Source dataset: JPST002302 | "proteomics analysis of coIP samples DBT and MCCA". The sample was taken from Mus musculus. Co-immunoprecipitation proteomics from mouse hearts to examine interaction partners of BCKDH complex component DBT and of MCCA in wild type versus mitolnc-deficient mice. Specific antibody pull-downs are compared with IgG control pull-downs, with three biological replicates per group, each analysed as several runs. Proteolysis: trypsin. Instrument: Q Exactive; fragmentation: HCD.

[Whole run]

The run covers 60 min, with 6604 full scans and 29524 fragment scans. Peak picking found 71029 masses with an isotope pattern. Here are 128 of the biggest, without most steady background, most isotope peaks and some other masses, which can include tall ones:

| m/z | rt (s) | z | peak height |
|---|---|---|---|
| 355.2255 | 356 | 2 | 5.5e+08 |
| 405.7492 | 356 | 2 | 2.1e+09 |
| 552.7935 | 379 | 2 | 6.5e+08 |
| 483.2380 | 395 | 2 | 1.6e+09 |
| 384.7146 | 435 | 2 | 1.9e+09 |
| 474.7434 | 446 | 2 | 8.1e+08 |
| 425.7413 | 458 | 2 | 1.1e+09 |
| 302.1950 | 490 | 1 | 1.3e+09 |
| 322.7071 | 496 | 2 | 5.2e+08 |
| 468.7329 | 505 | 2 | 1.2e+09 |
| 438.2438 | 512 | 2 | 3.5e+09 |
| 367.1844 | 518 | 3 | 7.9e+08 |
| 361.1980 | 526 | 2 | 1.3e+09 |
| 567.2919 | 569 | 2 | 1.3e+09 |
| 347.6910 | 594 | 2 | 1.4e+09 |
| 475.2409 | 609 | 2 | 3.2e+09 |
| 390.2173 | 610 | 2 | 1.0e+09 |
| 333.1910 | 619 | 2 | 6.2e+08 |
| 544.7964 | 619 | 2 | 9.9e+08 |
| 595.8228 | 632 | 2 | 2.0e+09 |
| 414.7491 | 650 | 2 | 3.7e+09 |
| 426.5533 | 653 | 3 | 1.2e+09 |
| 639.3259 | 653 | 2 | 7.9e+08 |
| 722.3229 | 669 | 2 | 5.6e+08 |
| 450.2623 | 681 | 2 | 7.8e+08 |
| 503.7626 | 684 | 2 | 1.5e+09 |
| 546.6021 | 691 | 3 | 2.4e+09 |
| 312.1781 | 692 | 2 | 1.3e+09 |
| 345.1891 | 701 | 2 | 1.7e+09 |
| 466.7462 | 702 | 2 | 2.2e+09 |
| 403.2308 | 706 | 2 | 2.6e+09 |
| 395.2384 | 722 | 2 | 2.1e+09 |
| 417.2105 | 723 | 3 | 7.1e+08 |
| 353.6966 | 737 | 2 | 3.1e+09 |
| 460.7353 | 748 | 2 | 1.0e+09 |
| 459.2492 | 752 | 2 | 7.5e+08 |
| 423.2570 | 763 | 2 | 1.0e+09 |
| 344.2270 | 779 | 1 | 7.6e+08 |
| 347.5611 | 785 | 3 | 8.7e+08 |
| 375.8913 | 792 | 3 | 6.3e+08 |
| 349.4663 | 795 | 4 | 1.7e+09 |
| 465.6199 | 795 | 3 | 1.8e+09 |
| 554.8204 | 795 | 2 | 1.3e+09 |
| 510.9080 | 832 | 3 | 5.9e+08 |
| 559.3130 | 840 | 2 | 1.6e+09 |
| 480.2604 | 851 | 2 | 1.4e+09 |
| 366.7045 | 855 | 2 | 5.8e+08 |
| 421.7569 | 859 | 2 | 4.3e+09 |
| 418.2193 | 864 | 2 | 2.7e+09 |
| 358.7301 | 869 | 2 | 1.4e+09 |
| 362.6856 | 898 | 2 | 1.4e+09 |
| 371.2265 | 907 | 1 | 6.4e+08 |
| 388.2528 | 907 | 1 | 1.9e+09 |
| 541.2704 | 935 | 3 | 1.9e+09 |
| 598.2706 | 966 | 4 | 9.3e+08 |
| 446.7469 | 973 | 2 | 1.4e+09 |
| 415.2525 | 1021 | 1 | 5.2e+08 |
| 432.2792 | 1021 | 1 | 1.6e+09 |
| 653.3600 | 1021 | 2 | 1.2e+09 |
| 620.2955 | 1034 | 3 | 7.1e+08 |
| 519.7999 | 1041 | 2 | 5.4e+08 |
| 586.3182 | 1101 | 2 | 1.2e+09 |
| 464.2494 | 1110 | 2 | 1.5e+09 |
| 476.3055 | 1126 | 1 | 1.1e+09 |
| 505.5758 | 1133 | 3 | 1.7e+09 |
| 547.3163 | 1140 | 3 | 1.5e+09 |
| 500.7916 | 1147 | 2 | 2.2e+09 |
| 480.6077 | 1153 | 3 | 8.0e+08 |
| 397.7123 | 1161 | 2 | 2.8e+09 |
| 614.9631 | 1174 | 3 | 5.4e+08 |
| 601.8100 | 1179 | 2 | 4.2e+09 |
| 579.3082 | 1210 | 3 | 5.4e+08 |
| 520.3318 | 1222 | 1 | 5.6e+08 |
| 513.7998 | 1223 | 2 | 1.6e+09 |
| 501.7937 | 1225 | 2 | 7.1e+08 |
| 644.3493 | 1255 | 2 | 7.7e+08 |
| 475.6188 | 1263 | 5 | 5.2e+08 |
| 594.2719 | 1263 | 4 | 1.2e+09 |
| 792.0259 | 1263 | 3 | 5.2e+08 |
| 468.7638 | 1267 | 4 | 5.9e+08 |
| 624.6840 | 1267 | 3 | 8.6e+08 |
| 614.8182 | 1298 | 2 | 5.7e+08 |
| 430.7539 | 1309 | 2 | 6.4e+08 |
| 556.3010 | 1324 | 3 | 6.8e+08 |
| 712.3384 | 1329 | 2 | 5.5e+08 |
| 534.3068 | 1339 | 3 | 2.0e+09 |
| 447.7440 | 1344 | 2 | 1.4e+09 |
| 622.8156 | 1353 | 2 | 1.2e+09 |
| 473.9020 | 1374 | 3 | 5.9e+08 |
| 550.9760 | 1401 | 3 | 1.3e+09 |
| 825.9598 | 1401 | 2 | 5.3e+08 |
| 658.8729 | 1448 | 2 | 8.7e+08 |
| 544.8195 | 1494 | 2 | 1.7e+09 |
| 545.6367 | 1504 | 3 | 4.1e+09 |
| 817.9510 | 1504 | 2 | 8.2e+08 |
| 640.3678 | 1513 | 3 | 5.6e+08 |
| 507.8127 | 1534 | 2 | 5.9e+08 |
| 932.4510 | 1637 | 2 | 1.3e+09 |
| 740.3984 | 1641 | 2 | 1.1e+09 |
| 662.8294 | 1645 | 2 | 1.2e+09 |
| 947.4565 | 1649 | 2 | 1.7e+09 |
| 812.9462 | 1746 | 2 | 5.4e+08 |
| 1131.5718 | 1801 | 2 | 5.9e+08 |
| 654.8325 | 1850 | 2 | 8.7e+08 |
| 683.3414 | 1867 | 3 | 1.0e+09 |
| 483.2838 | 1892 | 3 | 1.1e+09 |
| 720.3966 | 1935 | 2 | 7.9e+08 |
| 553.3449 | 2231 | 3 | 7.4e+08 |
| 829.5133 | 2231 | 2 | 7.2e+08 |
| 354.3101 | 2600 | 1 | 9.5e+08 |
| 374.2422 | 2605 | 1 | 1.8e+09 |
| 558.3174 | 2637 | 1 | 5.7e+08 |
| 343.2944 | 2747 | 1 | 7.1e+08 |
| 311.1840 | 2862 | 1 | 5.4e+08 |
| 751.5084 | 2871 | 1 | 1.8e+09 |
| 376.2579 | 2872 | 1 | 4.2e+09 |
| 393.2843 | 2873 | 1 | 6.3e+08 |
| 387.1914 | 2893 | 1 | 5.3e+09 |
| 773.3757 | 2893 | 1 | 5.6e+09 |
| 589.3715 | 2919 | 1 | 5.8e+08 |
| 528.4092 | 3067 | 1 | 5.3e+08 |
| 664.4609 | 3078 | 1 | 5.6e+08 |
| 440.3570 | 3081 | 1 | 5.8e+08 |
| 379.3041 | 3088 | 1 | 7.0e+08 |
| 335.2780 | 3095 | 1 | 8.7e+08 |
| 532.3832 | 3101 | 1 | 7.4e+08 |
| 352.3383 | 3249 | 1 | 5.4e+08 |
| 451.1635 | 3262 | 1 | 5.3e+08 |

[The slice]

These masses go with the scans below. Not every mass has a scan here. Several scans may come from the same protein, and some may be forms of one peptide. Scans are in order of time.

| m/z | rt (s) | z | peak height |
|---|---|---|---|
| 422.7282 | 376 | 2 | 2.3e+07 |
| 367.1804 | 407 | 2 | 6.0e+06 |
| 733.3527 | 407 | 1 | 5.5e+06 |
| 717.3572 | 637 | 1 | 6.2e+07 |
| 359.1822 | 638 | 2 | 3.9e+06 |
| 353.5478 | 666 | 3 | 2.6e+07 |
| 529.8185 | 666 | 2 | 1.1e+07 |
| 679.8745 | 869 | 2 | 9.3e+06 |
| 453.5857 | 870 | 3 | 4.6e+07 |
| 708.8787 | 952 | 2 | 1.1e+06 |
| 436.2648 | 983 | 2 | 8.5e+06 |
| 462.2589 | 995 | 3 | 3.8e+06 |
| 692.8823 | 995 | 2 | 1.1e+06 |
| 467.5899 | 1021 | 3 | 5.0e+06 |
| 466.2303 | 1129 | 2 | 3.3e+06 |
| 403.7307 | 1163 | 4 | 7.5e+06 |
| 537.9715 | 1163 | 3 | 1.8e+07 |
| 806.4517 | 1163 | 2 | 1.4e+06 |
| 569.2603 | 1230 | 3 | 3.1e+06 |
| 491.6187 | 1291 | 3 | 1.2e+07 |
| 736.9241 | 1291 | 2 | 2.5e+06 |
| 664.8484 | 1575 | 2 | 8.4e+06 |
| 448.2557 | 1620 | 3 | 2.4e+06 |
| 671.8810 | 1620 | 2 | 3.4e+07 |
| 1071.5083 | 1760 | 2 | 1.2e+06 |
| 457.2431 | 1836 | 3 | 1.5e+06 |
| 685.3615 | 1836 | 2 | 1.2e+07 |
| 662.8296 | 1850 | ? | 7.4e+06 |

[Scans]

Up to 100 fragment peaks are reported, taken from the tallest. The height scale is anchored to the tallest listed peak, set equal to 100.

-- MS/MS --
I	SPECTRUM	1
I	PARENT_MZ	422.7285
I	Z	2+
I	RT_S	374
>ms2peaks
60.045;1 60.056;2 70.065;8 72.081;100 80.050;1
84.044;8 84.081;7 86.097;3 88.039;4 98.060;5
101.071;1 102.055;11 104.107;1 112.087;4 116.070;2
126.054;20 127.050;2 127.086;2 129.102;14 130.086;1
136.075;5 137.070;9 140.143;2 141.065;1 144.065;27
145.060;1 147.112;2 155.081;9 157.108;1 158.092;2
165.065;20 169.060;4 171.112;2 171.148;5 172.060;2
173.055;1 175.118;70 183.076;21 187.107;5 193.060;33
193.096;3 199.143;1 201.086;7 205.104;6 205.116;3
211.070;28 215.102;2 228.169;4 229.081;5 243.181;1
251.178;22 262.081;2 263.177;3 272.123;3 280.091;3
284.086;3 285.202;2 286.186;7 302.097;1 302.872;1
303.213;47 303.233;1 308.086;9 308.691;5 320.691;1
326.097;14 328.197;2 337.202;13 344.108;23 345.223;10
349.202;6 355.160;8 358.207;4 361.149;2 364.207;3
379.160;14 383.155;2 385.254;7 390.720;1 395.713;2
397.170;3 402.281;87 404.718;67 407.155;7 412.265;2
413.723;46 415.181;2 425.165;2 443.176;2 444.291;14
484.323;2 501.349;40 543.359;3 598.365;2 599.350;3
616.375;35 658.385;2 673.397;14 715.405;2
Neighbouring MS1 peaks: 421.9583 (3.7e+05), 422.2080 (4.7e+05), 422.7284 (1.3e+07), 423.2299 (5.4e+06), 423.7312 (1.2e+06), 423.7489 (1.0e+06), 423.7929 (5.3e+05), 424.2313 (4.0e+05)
Best candidate: [Acetyl]-EGDVVKR
Conf.: strong, 85%
Source protein: ATP synthase F(1) complex subunit alpha, mitochondrial (Atp5f1a, Q03265)
Explained peaks: 72.081 -> immonium V; 402.281 -> y3; 175.118 -> y1; 303.213 -> y2; 413.723 -> p-H2O 2+; 501.349 -> y4; 616.375 -> y5; 211.070 -> b2-H2O; 144.065 -> a1; 344.108 -> b3; 251.178 -> y4 2+; 673.397 -> y6; 326.097 -> b3-H2O; 337.202 -> y6 2+; 102.055 -> immonium E; 84.044 -> immonium E-H2O; 286.186 -> y2-NH3; 201.086 -> a2; 84.081 -> immonium K-NH3; 385.254 -> y3-NH3; 187.107 -> internal DV-CO; 171.148 -> internal VV-CO; 308.691 -> y5 2+; 229.081 -> b2; 228.169 -> internal VK; 88.039 -> immonium D; 112.087 -> immonium R-NH3; 272.123 -> internal GDV; 599.350 -> y5-NH3; 158.092 -> y1-NH3; 443.176 -> b4; 484.323 -> y4-NH3; 415.181 -> a4; 215.102 -> internal DV; 425.165 -> b4-H2O; 172.060 -> b1; 598.365 -> y5-H2O; 328.197 -> y6-H2O 2+; 285.202 -> y2-H2O; 199.143 -> internal VV; 157.108 -> y1-H2O; 173.055 -> internal GD; 145.060 -> internal GD-CO

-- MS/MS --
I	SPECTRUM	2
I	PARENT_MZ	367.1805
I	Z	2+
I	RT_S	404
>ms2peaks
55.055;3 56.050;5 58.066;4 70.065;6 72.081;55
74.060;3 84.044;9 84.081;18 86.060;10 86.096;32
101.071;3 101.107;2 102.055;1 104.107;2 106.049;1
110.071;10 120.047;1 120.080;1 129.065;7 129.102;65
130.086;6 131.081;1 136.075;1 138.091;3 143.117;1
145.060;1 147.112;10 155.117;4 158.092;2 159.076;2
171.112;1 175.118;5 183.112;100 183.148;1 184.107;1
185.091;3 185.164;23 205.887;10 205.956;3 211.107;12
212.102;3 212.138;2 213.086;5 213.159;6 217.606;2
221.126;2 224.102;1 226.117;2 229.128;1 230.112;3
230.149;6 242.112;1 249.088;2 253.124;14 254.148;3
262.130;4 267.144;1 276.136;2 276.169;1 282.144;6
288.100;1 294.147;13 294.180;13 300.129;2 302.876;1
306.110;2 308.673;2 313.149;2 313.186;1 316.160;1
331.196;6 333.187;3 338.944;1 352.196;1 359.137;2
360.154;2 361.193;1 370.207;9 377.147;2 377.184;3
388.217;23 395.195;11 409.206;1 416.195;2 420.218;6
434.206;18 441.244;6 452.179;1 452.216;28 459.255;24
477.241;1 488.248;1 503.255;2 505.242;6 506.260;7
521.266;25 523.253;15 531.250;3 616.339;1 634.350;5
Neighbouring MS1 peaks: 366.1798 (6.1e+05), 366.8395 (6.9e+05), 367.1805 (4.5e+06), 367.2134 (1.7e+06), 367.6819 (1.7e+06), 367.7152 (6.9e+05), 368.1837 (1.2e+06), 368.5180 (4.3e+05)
Best candidate: [Gln->pyro-Glu]-QVAGTM[Oxidation]K
Conf.: very strong, 99%
Source protein: ATP synthase F(1) complex subunit alpha, mitochondrial (Atp5f1a, Q03265)
Explained peaks: 183.112 -> a2; 129.102 -> y1-H2O; 72.081 -> immonium V; 452.216 -> y4; 459.255 -> y5-CH4SO; 388.217 -> y4-CH4SO; 434.206 -> y4-H2O; 84.081 -> immonium K-NH3; 523.253 -> y5; 253.124 -> y5-H2O 2+; 294.147 -> y2; 211.107 -> b2; 395.195 -> y3; 147.112 -> y1; 84.044 -> a1; 129.065 -> internal AG; 505.242 -> y5-H2O; 230.149 -> y2-CH4SO; 282.144 -> b3; 130.086 -> y1-NH3; 331.196 -> y3-CH4SO; 262.130 -> y5 2+; 101.071 -> immonium Q; 212.102 -> internal AGT-H2O; 377.184 -> y3-H2O; 74.060 -> immonium T; 254.148 -> a3; 230.112 -> internal AGT; 249.088 -> internal TM[Oxidation]; 276.136 -> y2-H2O; 159.076 -> internal GT; 377.147 -> internal AGTM[Oxidation]; 101.107 -> immonium K; 306.110 -> internal GTM[Oxidation]; 217.606 -> y4-H2O 2+; 288.100 -> internal GTM[Oxidation]-H2O; 143.117 -> internal VA-CO; 171.112 -> internal VA; 131.081 -> internal GT-CO

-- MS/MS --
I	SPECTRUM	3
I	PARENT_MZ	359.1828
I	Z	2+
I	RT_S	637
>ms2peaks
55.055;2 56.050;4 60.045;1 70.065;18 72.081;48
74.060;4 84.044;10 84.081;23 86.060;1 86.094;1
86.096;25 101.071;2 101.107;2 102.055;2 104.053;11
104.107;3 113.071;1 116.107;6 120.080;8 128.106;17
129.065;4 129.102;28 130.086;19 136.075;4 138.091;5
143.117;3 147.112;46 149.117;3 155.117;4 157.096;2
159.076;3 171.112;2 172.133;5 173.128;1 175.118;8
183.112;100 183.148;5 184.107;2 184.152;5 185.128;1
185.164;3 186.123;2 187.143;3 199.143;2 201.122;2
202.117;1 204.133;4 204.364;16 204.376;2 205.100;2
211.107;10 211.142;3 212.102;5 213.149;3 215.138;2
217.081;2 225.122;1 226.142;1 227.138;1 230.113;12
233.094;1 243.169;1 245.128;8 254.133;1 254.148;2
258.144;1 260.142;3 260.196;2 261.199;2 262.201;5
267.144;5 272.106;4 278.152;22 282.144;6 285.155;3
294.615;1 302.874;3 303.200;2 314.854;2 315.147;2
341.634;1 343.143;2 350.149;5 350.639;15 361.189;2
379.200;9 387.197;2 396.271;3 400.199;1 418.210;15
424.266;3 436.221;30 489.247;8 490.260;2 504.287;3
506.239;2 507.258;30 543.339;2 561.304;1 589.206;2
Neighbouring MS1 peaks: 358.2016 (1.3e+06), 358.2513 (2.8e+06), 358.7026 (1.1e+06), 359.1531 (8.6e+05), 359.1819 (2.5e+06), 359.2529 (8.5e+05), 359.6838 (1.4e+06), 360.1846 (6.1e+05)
Against scan 2, this peptide measures about 16.00 Da lighter. Recurring here: that scan's b2, b3 and y1. Shifted by that mass, divided by the ion's charge: scan 2's y2 to 278.152, y3 to 379.200, y4 to 436.221, y5 to 507.258, y5 2+ to 254.133.
Best candidate: [Gln->pyro-Glu]-QVAGTMK
Conf.: very strong, 98%
Source protein: ATP synthase F(1) complex subunit alpha, mitochondrial (Atp5f1a, Q03265)
Explained peaks: 183.112 -> a2; 72.081 -> immonium V; 147.112 -> y1; 507.258 -> y5; 436.221 -> y4; 129.102 -> y1-H2O; 84.081 -> immonium K-NH3; 278.152 -> y2; 130.086 -> y1-NH3; 418.210 -> y4-H2O; 230.113 -> internal AGT; 104.053 -> immonium M; 84.044 -> a1; 211.107 -> b2; 379.200 -> y3; 489.247 -> y5-H2O; 245.128 -> y5-H2O 2+; 282.144 -> b3; 212.102 -> internal AGT-H2O; 129.065 -> internal AG; 74.060 -> immonium T; 143.117 -> internal VA-CO; 159.076 -> internal GT; 260.142 -> y2-H2O; 205.100 -> internal TM-CO; 361.189 -> y3-H2O; 101.071 -> immonium Q; 101.107 -> immonium K; 254.148 -> a3; 171.112 -> internal VA; 254.133 -> y5 2+; 233.094 -> internal TM

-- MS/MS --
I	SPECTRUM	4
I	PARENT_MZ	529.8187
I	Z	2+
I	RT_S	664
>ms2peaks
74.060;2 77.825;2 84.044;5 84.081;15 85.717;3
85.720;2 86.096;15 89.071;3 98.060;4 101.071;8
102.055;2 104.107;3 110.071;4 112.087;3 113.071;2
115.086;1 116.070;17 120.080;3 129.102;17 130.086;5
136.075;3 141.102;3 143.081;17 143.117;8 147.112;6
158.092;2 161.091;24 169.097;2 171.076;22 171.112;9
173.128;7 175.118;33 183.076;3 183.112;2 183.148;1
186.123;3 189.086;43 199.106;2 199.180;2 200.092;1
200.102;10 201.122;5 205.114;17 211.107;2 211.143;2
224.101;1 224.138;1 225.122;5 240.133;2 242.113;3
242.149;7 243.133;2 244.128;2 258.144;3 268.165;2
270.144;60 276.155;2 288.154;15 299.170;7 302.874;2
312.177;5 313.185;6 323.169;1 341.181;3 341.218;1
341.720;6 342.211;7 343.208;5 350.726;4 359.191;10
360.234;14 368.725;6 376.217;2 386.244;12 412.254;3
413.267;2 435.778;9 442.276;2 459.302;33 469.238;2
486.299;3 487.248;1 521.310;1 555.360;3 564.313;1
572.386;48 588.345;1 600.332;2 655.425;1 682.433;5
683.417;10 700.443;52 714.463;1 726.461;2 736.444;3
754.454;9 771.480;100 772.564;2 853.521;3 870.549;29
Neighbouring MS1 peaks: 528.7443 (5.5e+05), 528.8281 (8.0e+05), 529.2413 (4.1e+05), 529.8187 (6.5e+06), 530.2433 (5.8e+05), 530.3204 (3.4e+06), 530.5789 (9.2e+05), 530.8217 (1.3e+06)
Best candidate: STVAQLVK[Carbamidomethyl]R
Conf.: strong, 90%
Source protein: ATP synthase F(1) complex subunit alpha, mitochondrial (Atp5f1a, Q03265)
Explained peaks: 771.480 -> y6; 270.144 -> b3-H2O; 700.443 -> y5; 572.386 -> y4; 189.086 -> b2; 175.118 -> y1; 459.302 -> y3; 870.549 -> y7; 161.091 -> a2; 171.076 -> b2-H2O; 288.154 -> b3; 86.096 -> immonium L/I; 360.234 -> y2; 386.244 -> y6 2+; 200.102 -> internal AQ; 359.191 -> b4; 683.417 -> y5-NH3; 171.112 -> internal VA; 754.454 -> y6-NH3; 435.778 -> y7 2+; 101.071 -> immonium Q; 143.117 -> internal VA-CO; 342.211 -> y5-NH3 2+; 299.170 -> internal VAQ; 242.149 -> internal QL; 173.128 -> internal TV-CO; 313.185 -> internal AQL; 201.122 -> internal TV; 343.208 -> y2-NH3; 84.044 -> immonium Q-NH3; 350.726 -> y5 2+; 341.181 -> b4-H2O; 853.521 -> y7-NH3; 486.299 -> y8 2+; 112.087 -> immonium R-NH3; 412.254 -> internal VAQL; 555.360 -> y4-NH3; 442.276 -> y3-NH3; 158.092 -> y1-NH3; 74.060 -> immonium T; 183.112 -> internal TV-H2O; 469.238 -> b5-H2O; 600.332 -> b6; 521.310 -> p-NH3 2+; 487.248 -> b5; 341.218 -> internal QLV

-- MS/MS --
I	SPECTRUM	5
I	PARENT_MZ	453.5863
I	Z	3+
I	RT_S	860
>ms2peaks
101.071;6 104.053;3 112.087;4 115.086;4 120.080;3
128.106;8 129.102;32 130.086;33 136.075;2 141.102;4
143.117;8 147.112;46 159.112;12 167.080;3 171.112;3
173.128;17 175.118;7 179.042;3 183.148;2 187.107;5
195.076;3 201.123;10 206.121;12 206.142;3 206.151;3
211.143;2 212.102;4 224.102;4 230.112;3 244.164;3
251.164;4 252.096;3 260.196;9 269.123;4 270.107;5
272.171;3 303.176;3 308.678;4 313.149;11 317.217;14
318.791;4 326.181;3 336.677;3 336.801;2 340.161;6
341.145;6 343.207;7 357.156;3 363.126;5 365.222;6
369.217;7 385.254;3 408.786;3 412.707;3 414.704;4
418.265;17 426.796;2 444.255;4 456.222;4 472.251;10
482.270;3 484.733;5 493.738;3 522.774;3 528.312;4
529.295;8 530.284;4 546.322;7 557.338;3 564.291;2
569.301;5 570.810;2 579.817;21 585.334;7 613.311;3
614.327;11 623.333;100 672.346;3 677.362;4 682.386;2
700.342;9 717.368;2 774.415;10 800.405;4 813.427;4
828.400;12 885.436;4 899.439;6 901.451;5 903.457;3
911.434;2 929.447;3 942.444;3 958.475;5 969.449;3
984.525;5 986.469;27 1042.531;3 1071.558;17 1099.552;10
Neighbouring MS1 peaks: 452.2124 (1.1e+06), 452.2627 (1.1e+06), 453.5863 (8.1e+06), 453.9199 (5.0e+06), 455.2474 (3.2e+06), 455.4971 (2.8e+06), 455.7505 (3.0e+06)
Best candidate: ISVREPMQTGIK
Conf.: very strong, 99%
Source protein: ATP synthase F(1) complex subunit alpha, mitochondrial (Atp5f1a, Q03265)
Explained peaks: 623.333 -> y11 2+; 147.112 -> y1; 130.086 -> y1-NH3; 129.102 -> y1-H2O; 579.817 -> y10 2+; 1071.558 -> a10; 418.265 -> y4; 173.128 -> a2; 317.217 -> y3; 159.112 -> y3 2+; 614.327 -> y11-H2O 2+; 1099.552 -> b10; 472.251 -> internal SVRE; 774.415 -> y7; 201.123 -> b2; 260.196 -> y2; 143.117 -> internal GI-CO; 529.295 -> y5-NH3; 546.322 -> y5; 585.334 -> b5; 343.207 -> internal SVR; 101.071 -> immonium Q; 187.107 -> internal SV; 530.284 -> y9 2+; 112.087 -> immonium R-NH3; 528.312 -> y5-H2O; 813.427 -> b7; 677.362 -> y6; 212.102 -> internal QT-H2O; 1042.531 -> b9; 171.112 -> internal GI; 557.338 -> a5; 104.053 -> immonium M; 230.112 -> internal QT; 903.457 -> y8; 357.156 -> internal PMQ; 482.270 -> internal VREP; 682.386 -> b6; 570.810 -> y10-H2O 2+

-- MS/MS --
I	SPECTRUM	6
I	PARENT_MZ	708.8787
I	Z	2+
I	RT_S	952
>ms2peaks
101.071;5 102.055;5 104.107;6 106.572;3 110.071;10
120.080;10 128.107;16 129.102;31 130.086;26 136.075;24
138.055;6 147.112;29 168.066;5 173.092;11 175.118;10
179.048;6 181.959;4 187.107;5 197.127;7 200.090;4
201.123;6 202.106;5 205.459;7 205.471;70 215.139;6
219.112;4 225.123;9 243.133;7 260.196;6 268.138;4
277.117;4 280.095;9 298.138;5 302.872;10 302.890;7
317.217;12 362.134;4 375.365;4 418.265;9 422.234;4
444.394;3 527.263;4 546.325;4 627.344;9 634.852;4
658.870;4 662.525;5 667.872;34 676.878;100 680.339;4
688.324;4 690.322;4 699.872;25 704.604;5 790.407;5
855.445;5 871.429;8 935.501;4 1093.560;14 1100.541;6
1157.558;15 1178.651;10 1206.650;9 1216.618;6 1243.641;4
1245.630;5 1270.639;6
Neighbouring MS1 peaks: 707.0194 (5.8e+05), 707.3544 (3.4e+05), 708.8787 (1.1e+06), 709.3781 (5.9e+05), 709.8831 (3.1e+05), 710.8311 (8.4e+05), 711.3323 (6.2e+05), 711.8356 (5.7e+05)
Compared with scan 5, the neutral mass is about 58.01 Da heavier. Recurring here: scan 5's y1, y2, y3, y4 and y5. Moved by the same mass: scan 5's b7 to 871.429, b9 to 1100.541, b10 to 1157.558.
Best candidate: [Acetyl]-ISVREPM[Oxidation]QTGIK
Conf.: moderate, 75%
Other possibilities: [Acetyl]-ISVREP[Oxidation]MQTGIK (very weak, 10%)
Too few site-determining ions to place the modification firmly.
Source protein: ATP synthase F(1) complex subunit alpha, mitochondrial (Atp5f1a, Q03265)
Explained peaks for the leading candidate: 676.878 -> p-CH4SO 2+; 129.102 -> y1-H2O; 147.112 -> y1; 130.086 -> y1-NH3; 699.872 -> p-H2O 2+; 128.107 -> a1; 1157.558 -> b10; 1093.560 -> b10-CH4SO; 317.217 -> y3; 418.265 -> y4; 1206.650 -> b11-CH4SO; 627.344 -> b5; 225.123 -> b2-H2O; 871.429 -> b7; 243.133 -> b2; 215.139 -> a2; 260.196 -> y2; 1270.639 -> b11; 1100.541 -> b9; 101.071 -> immonium Q; 102.055 -> immonium E; 790.407 -> y7; 546.325 -> y5; 1243.641 -> y11-H2O

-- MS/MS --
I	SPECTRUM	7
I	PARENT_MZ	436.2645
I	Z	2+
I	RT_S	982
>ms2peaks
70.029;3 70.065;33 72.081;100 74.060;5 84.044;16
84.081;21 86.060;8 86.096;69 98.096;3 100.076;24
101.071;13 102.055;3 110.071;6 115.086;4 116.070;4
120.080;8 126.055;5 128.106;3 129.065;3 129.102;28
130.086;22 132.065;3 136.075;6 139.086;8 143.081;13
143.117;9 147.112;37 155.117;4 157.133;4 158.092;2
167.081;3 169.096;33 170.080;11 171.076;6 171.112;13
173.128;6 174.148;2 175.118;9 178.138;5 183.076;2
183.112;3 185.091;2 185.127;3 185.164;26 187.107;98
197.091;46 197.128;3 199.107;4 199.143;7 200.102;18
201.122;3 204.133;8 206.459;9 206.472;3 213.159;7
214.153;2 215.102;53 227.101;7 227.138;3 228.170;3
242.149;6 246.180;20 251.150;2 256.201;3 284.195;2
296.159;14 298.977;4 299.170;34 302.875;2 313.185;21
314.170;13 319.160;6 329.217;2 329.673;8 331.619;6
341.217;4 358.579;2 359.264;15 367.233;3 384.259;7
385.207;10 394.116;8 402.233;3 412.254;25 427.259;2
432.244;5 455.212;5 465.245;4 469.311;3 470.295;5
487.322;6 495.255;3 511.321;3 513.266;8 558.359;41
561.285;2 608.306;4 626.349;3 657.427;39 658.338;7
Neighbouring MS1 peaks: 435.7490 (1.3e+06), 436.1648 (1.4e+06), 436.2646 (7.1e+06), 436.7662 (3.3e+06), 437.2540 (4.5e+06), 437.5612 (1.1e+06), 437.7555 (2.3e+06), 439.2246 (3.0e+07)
Best candidate: [Delta:H(2)C(2)]-STVAQLVK
Conf.: strong, 85%
Source protein: ATP synthase F(1) complex subunit alpha, mitochondrial (Atp5f1a, Q03265)
Explained peaks: 72.081 -> immonium V; 187.107 -> a2; 86.096 -> immonium L/I; 215.102 -> b2; 197.091 -> b2-H2O; 558.359 -> y5; 657.427 -> y6; 147.112 -> y1; 299.170 -> internal VAQ; 129.102 -> y1-H2O; 185.164 -> internal LV-CO; 412.254 -> internal VAQL; 130.086 -> y1-NH3; 313.185 -> internal AQL; 84.081 -> immonium K-NH3; 246.180 -> y2; 200.102 -> internal AQ; 84.044 -> immonium Q-NH3; 359.264 -> y3; 296.159 -> b3-H2O; 171.112 -> internal VA; 101.071 -> immonium Q; 314.170 -> b3; 385.207 -> b4; 143.117 -> internal VA-CO; 513.266 -> b5; 86.060 -> a1; 213.159 -> internal LV; 173.128 -> internal TV-CO; 242.149 -> internal QL; 487.322 -> y4; 470.295 -> y4-NH3; 74.060 -> immonium T; 341.217 -> internal QLV; 201.122 -> internal TV; 183.112 -> internal TV-H2O; 228.170 -> y2-H2O; 495.255 -> b5-H2O; 626.349 -> b6; 469.311 -> y4-H2O; 329.217 -> y6 2+; 214.153 -> internal QL-CO; 427.259 -> p-H2O 2+

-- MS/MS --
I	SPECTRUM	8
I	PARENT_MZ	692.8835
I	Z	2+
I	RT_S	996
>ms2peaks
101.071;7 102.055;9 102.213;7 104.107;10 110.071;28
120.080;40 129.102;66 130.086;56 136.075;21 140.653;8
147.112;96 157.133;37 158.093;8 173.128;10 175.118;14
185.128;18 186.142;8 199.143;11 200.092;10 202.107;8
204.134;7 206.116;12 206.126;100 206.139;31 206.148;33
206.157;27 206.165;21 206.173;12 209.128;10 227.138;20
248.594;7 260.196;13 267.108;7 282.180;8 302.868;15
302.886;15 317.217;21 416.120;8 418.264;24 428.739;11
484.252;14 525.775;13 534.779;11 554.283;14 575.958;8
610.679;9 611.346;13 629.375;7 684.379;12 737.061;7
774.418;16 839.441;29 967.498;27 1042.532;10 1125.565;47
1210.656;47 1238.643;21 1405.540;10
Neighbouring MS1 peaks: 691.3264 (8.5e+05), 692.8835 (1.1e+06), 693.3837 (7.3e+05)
Compared with scan 5, the neutral mass is about 26.02 Da heavier. Shared peaks include that scan's y1, y2, y3, y4 and y7. Shifted by that mass: that scan's b2 to 227.138, b5 to 611.346, b7 to 839.441, b10 to 1125.565.
Best candidate: [Delta:H(2)C(2)]-ISVREPMQTGIK
Conf.: strong, 85%
Source protein: ATP synthase F(1) complex subunit alpha, mitochondrial (Atp5f1a, Q03265)
Explained peaks: 147.112 -> y1; 129.102 -> y1-H2O; 130.086 -> y1-NH3; 1210.656 -> a11; 1125.565 -> b10; 839.441 -> b7; 967.498 -> b8; 418.264 -> y4; 1238.643 -> b11; 317.217 -> y3; 227.138 -> b2; 774.418 -> y7; 484.252 -> b8 2+; 554.283 -> b10-H2O 2+; 260.196 -> y2; 611.346 -> b5; 525.775 -> b9-H2O 2+; 199.143 -> a2; 534.779 -> b9 2+; 1042.532 -> y9-NH3; 209.128 -> b2-H2O; 102.055 -> immonium E; 101.071 -> immonium Q

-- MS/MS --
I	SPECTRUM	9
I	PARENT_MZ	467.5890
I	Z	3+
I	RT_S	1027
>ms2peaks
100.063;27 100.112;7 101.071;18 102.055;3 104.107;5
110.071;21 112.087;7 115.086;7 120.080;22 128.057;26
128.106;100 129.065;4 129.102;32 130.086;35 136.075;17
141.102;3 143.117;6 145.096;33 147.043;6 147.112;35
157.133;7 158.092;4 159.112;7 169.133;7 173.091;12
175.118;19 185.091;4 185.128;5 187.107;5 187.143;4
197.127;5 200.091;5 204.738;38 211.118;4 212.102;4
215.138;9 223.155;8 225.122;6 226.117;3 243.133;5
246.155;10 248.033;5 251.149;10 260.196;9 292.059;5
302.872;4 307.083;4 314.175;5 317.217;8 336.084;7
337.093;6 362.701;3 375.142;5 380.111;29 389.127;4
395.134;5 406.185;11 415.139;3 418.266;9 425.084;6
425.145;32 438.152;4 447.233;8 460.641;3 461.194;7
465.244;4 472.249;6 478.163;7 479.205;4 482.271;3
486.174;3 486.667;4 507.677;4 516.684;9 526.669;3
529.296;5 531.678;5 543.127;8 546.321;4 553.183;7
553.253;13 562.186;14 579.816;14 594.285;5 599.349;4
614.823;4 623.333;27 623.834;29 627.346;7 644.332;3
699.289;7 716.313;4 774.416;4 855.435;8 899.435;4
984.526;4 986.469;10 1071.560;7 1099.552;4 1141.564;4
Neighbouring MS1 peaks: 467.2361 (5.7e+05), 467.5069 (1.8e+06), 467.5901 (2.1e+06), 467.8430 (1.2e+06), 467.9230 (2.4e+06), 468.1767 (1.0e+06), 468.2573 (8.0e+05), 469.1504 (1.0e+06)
Compared with scan 5, this peptide measures about 42.01 Da heavier. Recurring here: scan 5's y2, y3, y3 2+, y4, y5, y7, y10 2+ and y11 2+. Shifted by that mass: scan 5's b2 to 243.133, b5 to 627.346, b7 to 855.435, b10 to 1141.564.
Best candidate: [Acetyl]-ISVREPMQTGIK
Conf.: strong, 85%
Source protein: ATP synthase F(1) complex subunit alpha, mitochondrial (Atp5f1a, Q03265)
Explained peaks: 128.106 -> a1; 130.086 -> y1-NH3; 147.112 -> y1; 129.102 -> y1-H2O; 623.834 -> y11 2+ 13C; 623.333 -> y11 2+; 101.071 -> immonium Q; 579.816 -> y10 2+; 418.266 -> y4; 260.196 -> y2; 215.138 -> a2; 855.435 -> b7; 317.217 -> y3; 627.346 -> b5; 112.087 -> immonium R-NH3; 159.112 -> y3 2+; 225.122 -> b2-H2O; 472.249 -> internal SVRE; 243.133 -> b2; 529.296 -> y5-NH3; 314.175 -> b5 2+; 1141.564 -> b10; 774.416 -> y7; 614.823 -> y11-NH3 2+; 599.349 -> a5; 546.321 -> y5; 102.055 -> immonium E; 482.271 -> internal VREP; 362.701 -> b6 2+

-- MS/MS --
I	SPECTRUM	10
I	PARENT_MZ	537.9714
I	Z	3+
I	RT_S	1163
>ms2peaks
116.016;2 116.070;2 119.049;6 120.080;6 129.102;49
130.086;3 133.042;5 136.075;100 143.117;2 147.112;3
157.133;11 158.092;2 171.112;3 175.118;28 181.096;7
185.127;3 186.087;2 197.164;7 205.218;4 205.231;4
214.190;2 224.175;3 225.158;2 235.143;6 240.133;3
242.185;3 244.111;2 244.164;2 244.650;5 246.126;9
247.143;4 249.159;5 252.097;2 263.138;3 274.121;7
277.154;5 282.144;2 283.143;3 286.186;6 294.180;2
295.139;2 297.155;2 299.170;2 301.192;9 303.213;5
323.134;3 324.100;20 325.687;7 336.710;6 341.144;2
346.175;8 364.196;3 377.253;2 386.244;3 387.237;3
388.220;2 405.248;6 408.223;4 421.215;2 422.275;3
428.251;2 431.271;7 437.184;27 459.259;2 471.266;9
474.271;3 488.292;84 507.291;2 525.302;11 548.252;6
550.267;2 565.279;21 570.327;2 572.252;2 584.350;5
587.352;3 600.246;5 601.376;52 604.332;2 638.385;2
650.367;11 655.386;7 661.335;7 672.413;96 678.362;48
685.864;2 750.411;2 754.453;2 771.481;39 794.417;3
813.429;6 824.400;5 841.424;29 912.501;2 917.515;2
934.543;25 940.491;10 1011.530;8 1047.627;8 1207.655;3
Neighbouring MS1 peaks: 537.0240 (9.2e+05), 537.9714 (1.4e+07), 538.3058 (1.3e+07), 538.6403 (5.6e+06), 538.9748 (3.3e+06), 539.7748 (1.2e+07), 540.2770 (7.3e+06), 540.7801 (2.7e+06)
Best candidate: KLYC[Carbamidomethyl]IYVAIGQKR
Conf.: very strong, 99%
Source protein: ATP synthase F(1) complex subunit alpha, mitochondrial (Atp5f1a, Q03265)
Explained peaks: 136.075 -> immonium Y; 672.413 -> y6; 488.292 -> y4; 601.376 -> y5; 678.362 -> b5; 771.481 -> y7; 841.424 -> b6; 175.118 -> y1; 437.184 -> internal LYC[Carbamidomethyl]; 934.543 -> y8; 565.279 -> b4; 324.100 -> internal YC[Carbamidomethyl]; 650.367 -> a5; 157.133 -> internal AI-CO; 940.491 -> b7; 471.266 -> y4-NH3; 301.192 -> y5 2+; 246.126 -> internal C[Carbamidomethyl]I-CO; 1011.530 -> b8; 1047.627 -> y9; 431.271 -> y3; 661.335 -> b5-NH3; 655.386 -> y6-NH3; 274.121 -> internal C[Carbamidomethyl]I; 336.710 -> y6 2+; 286.186 -> y2-NH3; 548.252 -> b4-NH3; 813.429 -> a6; 405.248 -> b3; 235.143 -> internal YV-CO; 133.042 -> immonium C(cam); 303.213 -> y2; 249.159 -> internal LY-CO; 277.154 -> internal LY; 244.650 -> y4 2+; 600.246 -> internal YC[Carbamidomethyl]IY; 584.350 -> y5-NH3; 824.400 -> b6-NH3; 242.185 -> b2; 387.237 -> b3-H2O; 185.127 -> internal AI; 224.175 -> b2-H2O; 386.244 -> y7 2+; 171.112 -> internal VA; 1207.655 -> y10; 263.138 -> internal YV; 283.143 -> b4 2+; 459.259 -> y8-NH3 2+; 299.170 -> internal IGQ; 685.864 -> y11 2+; 143.117 -> internal VA-CO; 214.190 -> a2; 421.215 -> b6 2+; 604.332 -> y10 2+; 225.158 -> b2-NH3; 377.253 -> a3; 158.092 -> y1-NH3; 912.501 -> a7; 754.453 -> y7-NH3; 186.087 -> internal GQ; 388.220 -> b3-NH3; 550.267 -> internal LYC[Carbamidomethyl]I; 917.515 -> y8-NH3

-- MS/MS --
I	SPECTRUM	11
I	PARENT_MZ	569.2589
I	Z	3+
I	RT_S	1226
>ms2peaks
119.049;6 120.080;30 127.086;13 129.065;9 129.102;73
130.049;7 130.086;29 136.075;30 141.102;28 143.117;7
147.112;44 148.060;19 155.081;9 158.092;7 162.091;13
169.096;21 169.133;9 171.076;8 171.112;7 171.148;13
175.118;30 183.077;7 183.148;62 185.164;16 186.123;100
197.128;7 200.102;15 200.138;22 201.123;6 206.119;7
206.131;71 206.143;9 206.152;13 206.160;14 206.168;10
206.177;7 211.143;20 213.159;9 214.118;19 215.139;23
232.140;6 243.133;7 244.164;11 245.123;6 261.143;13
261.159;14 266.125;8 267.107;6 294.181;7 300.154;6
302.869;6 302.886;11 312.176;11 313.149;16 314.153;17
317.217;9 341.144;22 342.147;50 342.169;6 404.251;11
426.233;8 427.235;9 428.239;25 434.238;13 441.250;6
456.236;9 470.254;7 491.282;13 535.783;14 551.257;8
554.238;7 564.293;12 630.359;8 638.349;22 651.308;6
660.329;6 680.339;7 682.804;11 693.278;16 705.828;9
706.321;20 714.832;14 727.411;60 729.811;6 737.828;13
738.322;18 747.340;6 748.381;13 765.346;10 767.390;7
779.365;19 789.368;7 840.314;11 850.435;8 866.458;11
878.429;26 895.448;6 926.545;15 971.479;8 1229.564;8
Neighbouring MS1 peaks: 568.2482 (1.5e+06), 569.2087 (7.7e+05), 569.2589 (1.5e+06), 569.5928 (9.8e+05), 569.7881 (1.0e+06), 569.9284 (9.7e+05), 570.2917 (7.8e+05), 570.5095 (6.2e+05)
Best candidate: NVQAEEM[Oxidation]VEFSSGLK + a sodium ion in place of a proton (+21.982 Da) (site open)
Conf.: strong, 90%
Source protein: ATP synthase F(1) complex subunit alpha, mitochondrial (Atp5f1a, Q03265)
Explained peaks: 186.123 -> a2; 129.102 -> y1-H2O; 147.112 -> y1; 120.080 -> immonium F; 130.086 -> y1-NH3; 638.349 -> y6; 214.118 -> b2; 738.322 -> y13-NH3 2+; 693.278 -> b6; 491.282 -> y5; 737.828 -> y13-H2O 2+; 404.251 -> y4; 840.314 -> b7; 866.458 -> y8; 682.804 -> y12 2+; 317.217 -> y3; 1229.564 -> y11-CH4SO; 767.390 -> y7

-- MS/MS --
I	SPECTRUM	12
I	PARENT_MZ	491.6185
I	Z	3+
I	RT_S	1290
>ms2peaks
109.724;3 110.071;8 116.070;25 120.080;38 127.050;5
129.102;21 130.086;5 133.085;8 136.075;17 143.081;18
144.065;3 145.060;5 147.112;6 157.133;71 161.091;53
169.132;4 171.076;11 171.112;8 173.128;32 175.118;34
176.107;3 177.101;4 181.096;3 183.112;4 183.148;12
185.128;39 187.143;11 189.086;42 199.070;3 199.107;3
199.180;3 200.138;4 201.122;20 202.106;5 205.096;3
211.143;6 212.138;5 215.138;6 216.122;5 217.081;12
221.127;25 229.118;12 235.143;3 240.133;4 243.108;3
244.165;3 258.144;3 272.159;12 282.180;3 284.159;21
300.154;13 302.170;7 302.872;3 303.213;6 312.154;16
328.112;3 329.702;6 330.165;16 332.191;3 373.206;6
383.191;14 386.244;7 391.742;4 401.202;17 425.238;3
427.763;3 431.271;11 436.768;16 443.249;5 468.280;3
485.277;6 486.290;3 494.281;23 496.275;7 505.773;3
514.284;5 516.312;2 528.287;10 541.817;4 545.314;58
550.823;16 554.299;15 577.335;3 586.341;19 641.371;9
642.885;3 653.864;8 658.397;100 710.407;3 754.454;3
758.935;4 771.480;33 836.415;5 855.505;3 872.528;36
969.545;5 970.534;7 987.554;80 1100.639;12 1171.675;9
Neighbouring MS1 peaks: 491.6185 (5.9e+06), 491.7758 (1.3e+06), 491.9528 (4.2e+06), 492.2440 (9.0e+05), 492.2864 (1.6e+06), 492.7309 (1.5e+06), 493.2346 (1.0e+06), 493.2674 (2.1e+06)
Best candidate: TSIAIDTIINQKR
Conf.: very strong, 99%
Source protein: ATP synthase F(1) complex subunit alpha, mitochondrial (Atp5f1a, Q03265)
Explained peaks: 658.397 -> y5; 987.554 -> y8; 157.133 -> internal IA-CO; 545.314 -> y4; 161.091 -> a2; 189.086 -> b2; 185.128 -> internal IA; 872.528 -> y7; 175.118 -> y1; 771.480 -> y6; 173.128 -> internal SI-CO; 494.281 -> y8 2+; 284.159 -> b3-H2O; 201.122 -> internal SI; 586.341 -> y10 2+; 401.202 -> internal AIDT; 436.768 -> y7 2+; 330.165 -> internal IDT; 550.823 -> y9 2+; 312.154 -> internal IDT-H2O; 300.154 -> internal AID; 1100.639 -> y9; 217.081 -> internal DT; 229.118 -> internal ID; 272.159 -> internal SIA; 187.143 -> internal TI-CO; 171.076 -> b2-H2O; 431.271 -> y3; 528.287 -> y4-NH3; 641.371 -> y5-NH3; 1171.675 -> y10; 970.534 -> y8-NH3; 386.244 -> y6 2+; 302.170 -> b3; 303.213 -> y2; 329.702 -> y5 2+; 485.277 -> y8-H2O 2+; 215.138 -> internal TI; 373.206 -> b4; 969.545 -> y8-H2O; 443.249 -> internal IDTI; 183.112 -> internal SI-H2O; 541.817 -> y9-H2O 2+; 855.505 -> y7-NH3; 468.280 -> b5-H2O; 577.335 -> y10-H2O 2+; 486.290 -> b5; 642.885 -> y11 2+; 427.763 -> y7-H2O 2+; 754.454 -> y6-NH3; 243.108 -> internal NQ; 199.070 -> internal DT-H2O

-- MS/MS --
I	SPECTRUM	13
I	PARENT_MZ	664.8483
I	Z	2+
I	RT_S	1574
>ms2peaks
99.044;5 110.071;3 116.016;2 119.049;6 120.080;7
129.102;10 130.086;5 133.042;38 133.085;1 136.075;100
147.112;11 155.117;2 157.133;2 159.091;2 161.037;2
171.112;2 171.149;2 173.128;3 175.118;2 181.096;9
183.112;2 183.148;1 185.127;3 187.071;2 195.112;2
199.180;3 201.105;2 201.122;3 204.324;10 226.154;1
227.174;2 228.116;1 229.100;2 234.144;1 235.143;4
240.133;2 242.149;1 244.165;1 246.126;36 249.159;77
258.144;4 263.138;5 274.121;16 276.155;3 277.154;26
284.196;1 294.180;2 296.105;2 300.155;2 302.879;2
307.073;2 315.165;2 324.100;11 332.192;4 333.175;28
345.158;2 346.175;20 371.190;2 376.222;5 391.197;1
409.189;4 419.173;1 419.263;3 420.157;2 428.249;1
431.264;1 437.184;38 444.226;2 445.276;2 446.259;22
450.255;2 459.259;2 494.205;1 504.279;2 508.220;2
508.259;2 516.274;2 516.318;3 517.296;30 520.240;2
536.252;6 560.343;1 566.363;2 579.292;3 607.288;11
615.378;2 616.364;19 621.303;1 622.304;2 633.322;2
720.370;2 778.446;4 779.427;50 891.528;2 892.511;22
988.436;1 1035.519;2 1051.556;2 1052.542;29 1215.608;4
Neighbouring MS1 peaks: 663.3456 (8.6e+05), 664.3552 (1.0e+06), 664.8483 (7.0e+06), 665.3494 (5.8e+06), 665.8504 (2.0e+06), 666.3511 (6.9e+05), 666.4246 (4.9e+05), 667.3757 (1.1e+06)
Best candidate: LYC[Carbamidomethyl]IYVAIGQ[Deamidated]K
Conf.: very strong, 99%
Source protein: ATP synthase F(1) complex subunit alpha, mitochondrial (Atp5f1a, Q03265)
Explained peaks: 136.075 -> immonium Y; 249.159 -> a2; 779.427 -> y7; 133.042 -> immonium C(cam); 437.184 -> b3; 246.126 -> internal C[Carbamidomethyl]I-CO; 517.296 -> y5; 1052.542 -> y9; 333.175 -> y3; 277.154 -> b2; 892.511 -> y8; 446.259 -> y4; 616.364 -> y6; 274.121 -> internal C[Carbamidomethyl]I; 147.112 -> y1; 324.100 -> internal YC[Carbamidomethyl]; 129.102 -> y1-H2O; 536.252 -> internal C[Carbamidomethyl]IYV; 263.138 -> internal YV; 376.222 -> internal IYV; 130.086 -> y1-NH3; 409.189 -> a3; 258.144 -> y2-H2O; 235.143 -> internal YV-CO; 1215.608 -> y10; 185.127 -> internal AI; 276.155 -> y2; 157.133 -> internal AI-CO; 296.105 -> internal YC[Carbamidomethyl]-CO; 171.112 -> internal VA; 371.190 -> internal AIGQ[Deamidated]; 187.071 -> internal GQ[Deamidated]; 315.165 -> y3-H2O; 300.155 -> internal IGQ[Deamidated]; 242.149 -> internal AIG; 284.196 -> internal VAI; 419.173 -> b3-H2O; 428.249 -> y4-H2O

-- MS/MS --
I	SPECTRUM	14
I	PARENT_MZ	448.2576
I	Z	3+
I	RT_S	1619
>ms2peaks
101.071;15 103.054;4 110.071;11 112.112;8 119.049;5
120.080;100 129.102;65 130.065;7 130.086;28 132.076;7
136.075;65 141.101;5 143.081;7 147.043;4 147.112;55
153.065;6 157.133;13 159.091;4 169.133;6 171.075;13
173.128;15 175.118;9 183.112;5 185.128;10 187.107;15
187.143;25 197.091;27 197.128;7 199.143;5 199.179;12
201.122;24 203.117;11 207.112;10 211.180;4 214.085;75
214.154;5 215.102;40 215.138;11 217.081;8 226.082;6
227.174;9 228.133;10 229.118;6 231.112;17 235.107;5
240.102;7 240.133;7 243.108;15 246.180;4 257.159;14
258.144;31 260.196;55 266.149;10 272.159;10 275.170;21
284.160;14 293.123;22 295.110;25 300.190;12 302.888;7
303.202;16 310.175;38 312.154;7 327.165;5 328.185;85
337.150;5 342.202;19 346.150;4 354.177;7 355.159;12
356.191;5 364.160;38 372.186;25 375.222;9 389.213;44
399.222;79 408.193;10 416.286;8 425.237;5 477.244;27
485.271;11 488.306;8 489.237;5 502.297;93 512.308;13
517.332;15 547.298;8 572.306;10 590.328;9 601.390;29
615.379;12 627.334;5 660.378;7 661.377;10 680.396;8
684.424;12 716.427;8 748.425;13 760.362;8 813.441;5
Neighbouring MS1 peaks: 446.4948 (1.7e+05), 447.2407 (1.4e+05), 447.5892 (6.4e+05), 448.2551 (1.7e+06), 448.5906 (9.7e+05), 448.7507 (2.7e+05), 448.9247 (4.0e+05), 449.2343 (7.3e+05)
Best candidate: [Delta:H(2)C(2)]-TSIAIDTIINQK
Conf.: strong, 90%
Source protein: ATP synthase F(1) complex subunit alpha, mitochondrial (Atp5f1a, Q03265)
Explained peaks: 502.297 -> y4; 328.185 -> b3; 399.222 -> b4; 129.102 -> y1-H2O; 147.112 -> y1; 389.213 -> y3; 215.102 -> b2; 310.175 -> b3-H2O; 258.144 -> y2-NH3; 130.086 -> y1-NH3; 197.091 -> b2-H2O; 372.186 -> y3-NH3; 275.170 -> y2; 101.071 -> immonium Q; 187.107 -> a2; 257.159 -> y2-H2O; 512.308 -> b5; 615.379 -> y5; 300.190 -> a3; 485.271 -> y4-NH3; 272.159 -> internal SIA; 716.427 -> y6; 356.191 -> internal INQ; 813.441 -> y7-H2O; 627.334 -> b6

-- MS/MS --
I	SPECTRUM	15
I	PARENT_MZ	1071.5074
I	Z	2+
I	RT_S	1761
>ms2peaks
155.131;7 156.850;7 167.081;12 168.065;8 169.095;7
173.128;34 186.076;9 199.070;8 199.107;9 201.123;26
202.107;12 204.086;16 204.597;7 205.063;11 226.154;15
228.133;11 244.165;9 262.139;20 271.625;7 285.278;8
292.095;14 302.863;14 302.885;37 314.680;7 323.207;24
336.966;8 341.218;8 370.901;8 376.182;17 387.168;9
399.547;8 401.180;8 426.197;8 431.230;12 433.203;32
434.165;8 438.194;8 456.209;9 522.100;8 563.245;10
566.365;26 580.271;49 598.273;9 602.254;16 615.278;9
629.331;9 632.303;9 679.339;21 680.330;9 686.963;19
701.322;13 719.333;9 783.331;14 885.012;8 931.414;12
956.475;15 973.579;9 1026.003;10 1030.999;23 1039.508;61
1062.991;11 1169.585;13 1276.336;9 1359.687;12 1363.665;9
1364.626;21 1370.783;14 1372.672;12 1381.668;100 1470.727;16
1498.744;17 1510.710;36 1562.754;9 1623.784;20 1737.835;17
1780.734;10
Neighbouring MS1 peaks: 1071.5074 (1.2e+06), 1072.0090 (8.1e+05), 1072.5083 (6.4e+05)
Best candidate: GM[Oxidation]SLNLEPDNVGVVVFGNDK with a sodium ion in place of a proton (+21.982 Da) (unlocalised)
Conf.: strong, 90%
Source protein: ATP synthase F(1) complex subunit alpha, mitochondrial (Atp5f1a, Q03265)
Explained peaks: 1039.508 -> p-CH4SO 2+; 580.271 -> y5; 1510.710 -> y14; 433.203 -> y4; 679.339 -> y6; 262.139 -> y2; 1623.784 -> y15; 376.182 -> y3; 1737.835 -> y16; 1498.744 -> b15-CH4SO; 783.331 -> b7; 292.095 -> b3; 1359.687 -> y13; 931.414 -> b9-CH4SO; 205.063 -> b2; 1062.991 -> p-NH3 2+; 563.245 -> y5-NH3; 615.278 -> b6-NH3; 387.168 -> b4-H2O; 1562.754 -> b15; 632.303 -> b6; 719.333 -> b7-CH4SO; 426.197 -> internal PDNV; 434.165 -> internal FGND; 341.218 -> internal LNL

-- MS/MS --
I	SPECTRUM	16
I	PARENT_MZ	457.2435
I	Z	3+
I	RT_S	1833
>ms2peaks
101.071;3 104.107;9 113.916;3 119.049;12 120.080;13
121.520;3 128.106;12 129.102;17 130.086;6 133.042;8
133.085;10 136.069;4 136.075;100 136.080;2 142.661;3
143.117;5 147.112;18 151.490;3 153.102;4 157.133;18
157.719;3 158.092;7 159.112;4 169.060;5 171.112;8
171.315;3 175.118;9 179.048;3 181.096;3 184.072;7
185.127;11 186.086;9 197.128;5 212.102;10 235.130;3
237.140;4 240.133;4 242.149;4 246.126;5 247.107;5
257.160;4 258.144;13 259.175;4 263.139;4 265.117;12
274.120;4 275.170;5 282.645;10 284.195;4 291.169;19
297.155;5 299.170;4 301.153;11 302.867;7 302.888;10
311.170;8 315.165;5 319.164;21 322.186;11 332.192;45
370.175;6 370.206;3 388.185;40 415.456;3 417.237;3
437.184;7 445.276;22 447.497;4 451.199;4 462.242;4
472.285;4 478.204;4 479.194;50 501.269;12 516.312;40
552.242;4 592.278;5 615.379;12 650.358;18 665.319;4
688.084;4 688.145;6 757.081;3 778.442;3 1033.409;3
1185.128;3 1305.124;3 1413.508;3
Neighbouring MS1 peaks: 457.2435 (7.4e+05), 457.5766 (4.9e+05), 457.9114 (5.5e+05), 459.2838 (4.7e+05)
Best candidate: [Acetyl]-LYC[Carbamidomethyl]IYVAIGQK
Conf.: strong, 85%
Source protein: ATP synthase F(1) complex subunit alpha, mitochondrial (Atp5f1a, Q03265)
Explained peaks: 136.075 -> immonium Y; 479.194 -> b3; 332.192 -> y3; 516.312 -> y5; 445.276 -> y4; 319.164 -> b2; 291.169 -> a2; 147.112 -> y1; 157.133 -> internal AI-CO; 129.102 -> y1-H2O; 258.144 -> y2-NH3; 615.379 -> y6; 128.106 -> a1; 185.127 -> internal AI; 301.153 -> b2-H2O; 186.086 -> internal GQ; 133.042 -> immonium C(cam); 171.112 -> internal VA; 158.092 -> internal GQ-CO; 437.184 -> internal YC[Carbamidomethyl]I; 130.086 -> y1-NH3; 315.165 -> y3-NH3; 143.117 -> internal VA-CO; 592.278 -> b4; 275.170 -> y2; 246.126 -> internal C[Carbamidomethyl]I-CO; 274.120 -> internal C[Carbamidomethyl]I; 257.160 -> y2-H2O; 451.199 -> a3; 242.149 -> internal AIG; 263.139 -> internal YV; 284.195 -> internal VAI; 299.170 -> internal IGQ; 101.071 -> immonium Q; 778.442 -> y7; 370.206 -> internal AIGQ

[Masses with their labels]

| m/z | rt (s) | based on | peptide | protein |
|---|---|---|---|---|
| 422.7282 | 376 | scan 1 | [Acetyl]-EGDVVKR | Atp5f1a |
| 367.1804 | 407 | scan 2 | [Gln->pyro-Glu]-QVAGTM[Oxidation]K | Atp5f1a |
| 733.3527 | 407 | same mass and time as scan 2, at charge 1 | [Gln->pyro-Glu]-QVAGTM[Oxidation]K | Atp5f1a |
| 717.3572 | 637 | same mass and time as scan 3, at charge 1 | [Gln->pyro-Glu]-QVAGTMK | Atp5f1a |
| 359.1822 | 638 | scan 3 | [Gln->pyro-Glu]-QVAGTMK | Atp5f1a |
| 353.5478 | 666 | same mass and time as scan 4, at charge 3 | STVAQLVK[Carbamidomethyl]R | Atp5f1a |
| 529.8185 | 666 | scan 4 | STVAQLVK[Carbamidomethyl]R | Atp5f1a |
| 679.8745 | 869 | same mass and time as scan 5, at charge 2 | ISVREPMQTGIK | Atp5f1a |
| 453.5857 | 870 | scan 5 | ISVREPMQTGIK | Atp5f1a |
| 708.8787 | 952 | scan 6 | [Acetyl]-ISVREPM[Oxidation]QTGIK (site uncertain) | Atp5f1a |
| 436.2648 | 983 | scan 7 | [Delta:H(2)C(2)]-STVAQLVK | Atp5f1a |
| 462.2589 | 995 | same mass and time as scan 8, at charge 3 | [Delta:H(2)C(2)]-ISVREPMQTGIK | Atp5f1a |
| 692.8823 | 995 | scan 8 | [Delta:H(2)C(2)]-ISVREPMQTGIK | Atp5f1a |
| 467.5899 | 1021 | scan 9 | [Acetyl]-ISVREPMQTGIK | Atp5f1a |
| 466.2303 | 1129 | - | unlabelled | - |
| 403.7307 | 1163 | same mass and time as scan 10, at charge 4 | KLYC[Carbamidomethyl]IYVAIGQKR | Atp5f1a |
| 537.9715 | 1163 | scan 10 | KLYC[Carbamidomethyl]IYVAIGQKR | Atp5f1a |
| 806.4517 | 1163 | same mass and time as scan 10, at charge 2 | KLYC[Carbamidomethyl]IYVAIGQKR | Atp5f1a |
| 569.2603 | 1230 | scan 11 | NVQAEEM[Oxidation]VEFSSGLK and a sodium ion in place of a proton (+21.982 Da), position not fixed by the fragments | Atp5f1a |
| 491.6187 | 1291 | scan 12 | TSIAIDTIINQKR | Atp5f1a |
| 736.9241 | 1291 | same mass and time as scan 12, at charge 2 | TSIAIDTIINQKR | Atp5f1a |
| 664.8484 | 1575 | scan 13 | LYC[Carbamidomethyl]IYVAIGQ[Deamidated]K | Atp5f1a |
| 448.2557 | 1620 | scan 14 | [Delta:H(2)C(2)]-TSIAIDTIINQK | Atp5f1a |
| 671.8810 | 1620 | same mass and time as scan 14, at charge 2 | [Delta:H(2)C(2)]-TSIAIDTIINQK | Atp5f1a |
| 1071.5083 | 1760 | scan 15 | GM[Oxidation]SLNLEPDNVGVVVFGNDK, carrying a sodium ion in place of a proton (+21.982 Da) at an undetermined site | Atp5f1a |
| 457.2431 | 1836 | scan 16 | [Acetyl]-LYC[Carbamidomethyl]IYVAIGQK | Atp5f1a |
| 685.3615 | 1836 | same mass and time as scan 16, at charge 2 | [Acetyl]-LYC[Carbamidomethyl]IYVAIGQK | Atp5f1a |
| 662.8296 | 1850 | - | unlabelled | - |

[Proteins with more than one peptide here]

- Scans 1, 2, 3, 4, 5, 6, 7, 8, 9, 10, 11, 12, 13, 14, 15 and 16: 11 peptides of ATP synthase F(1) complex subunit alpha, mitochondrial (Atp5f1a, Q03265). These scans cover residues 89-123, 127-133, 183-194, 219-231, 241-262 and 428-434 of its 553 residues.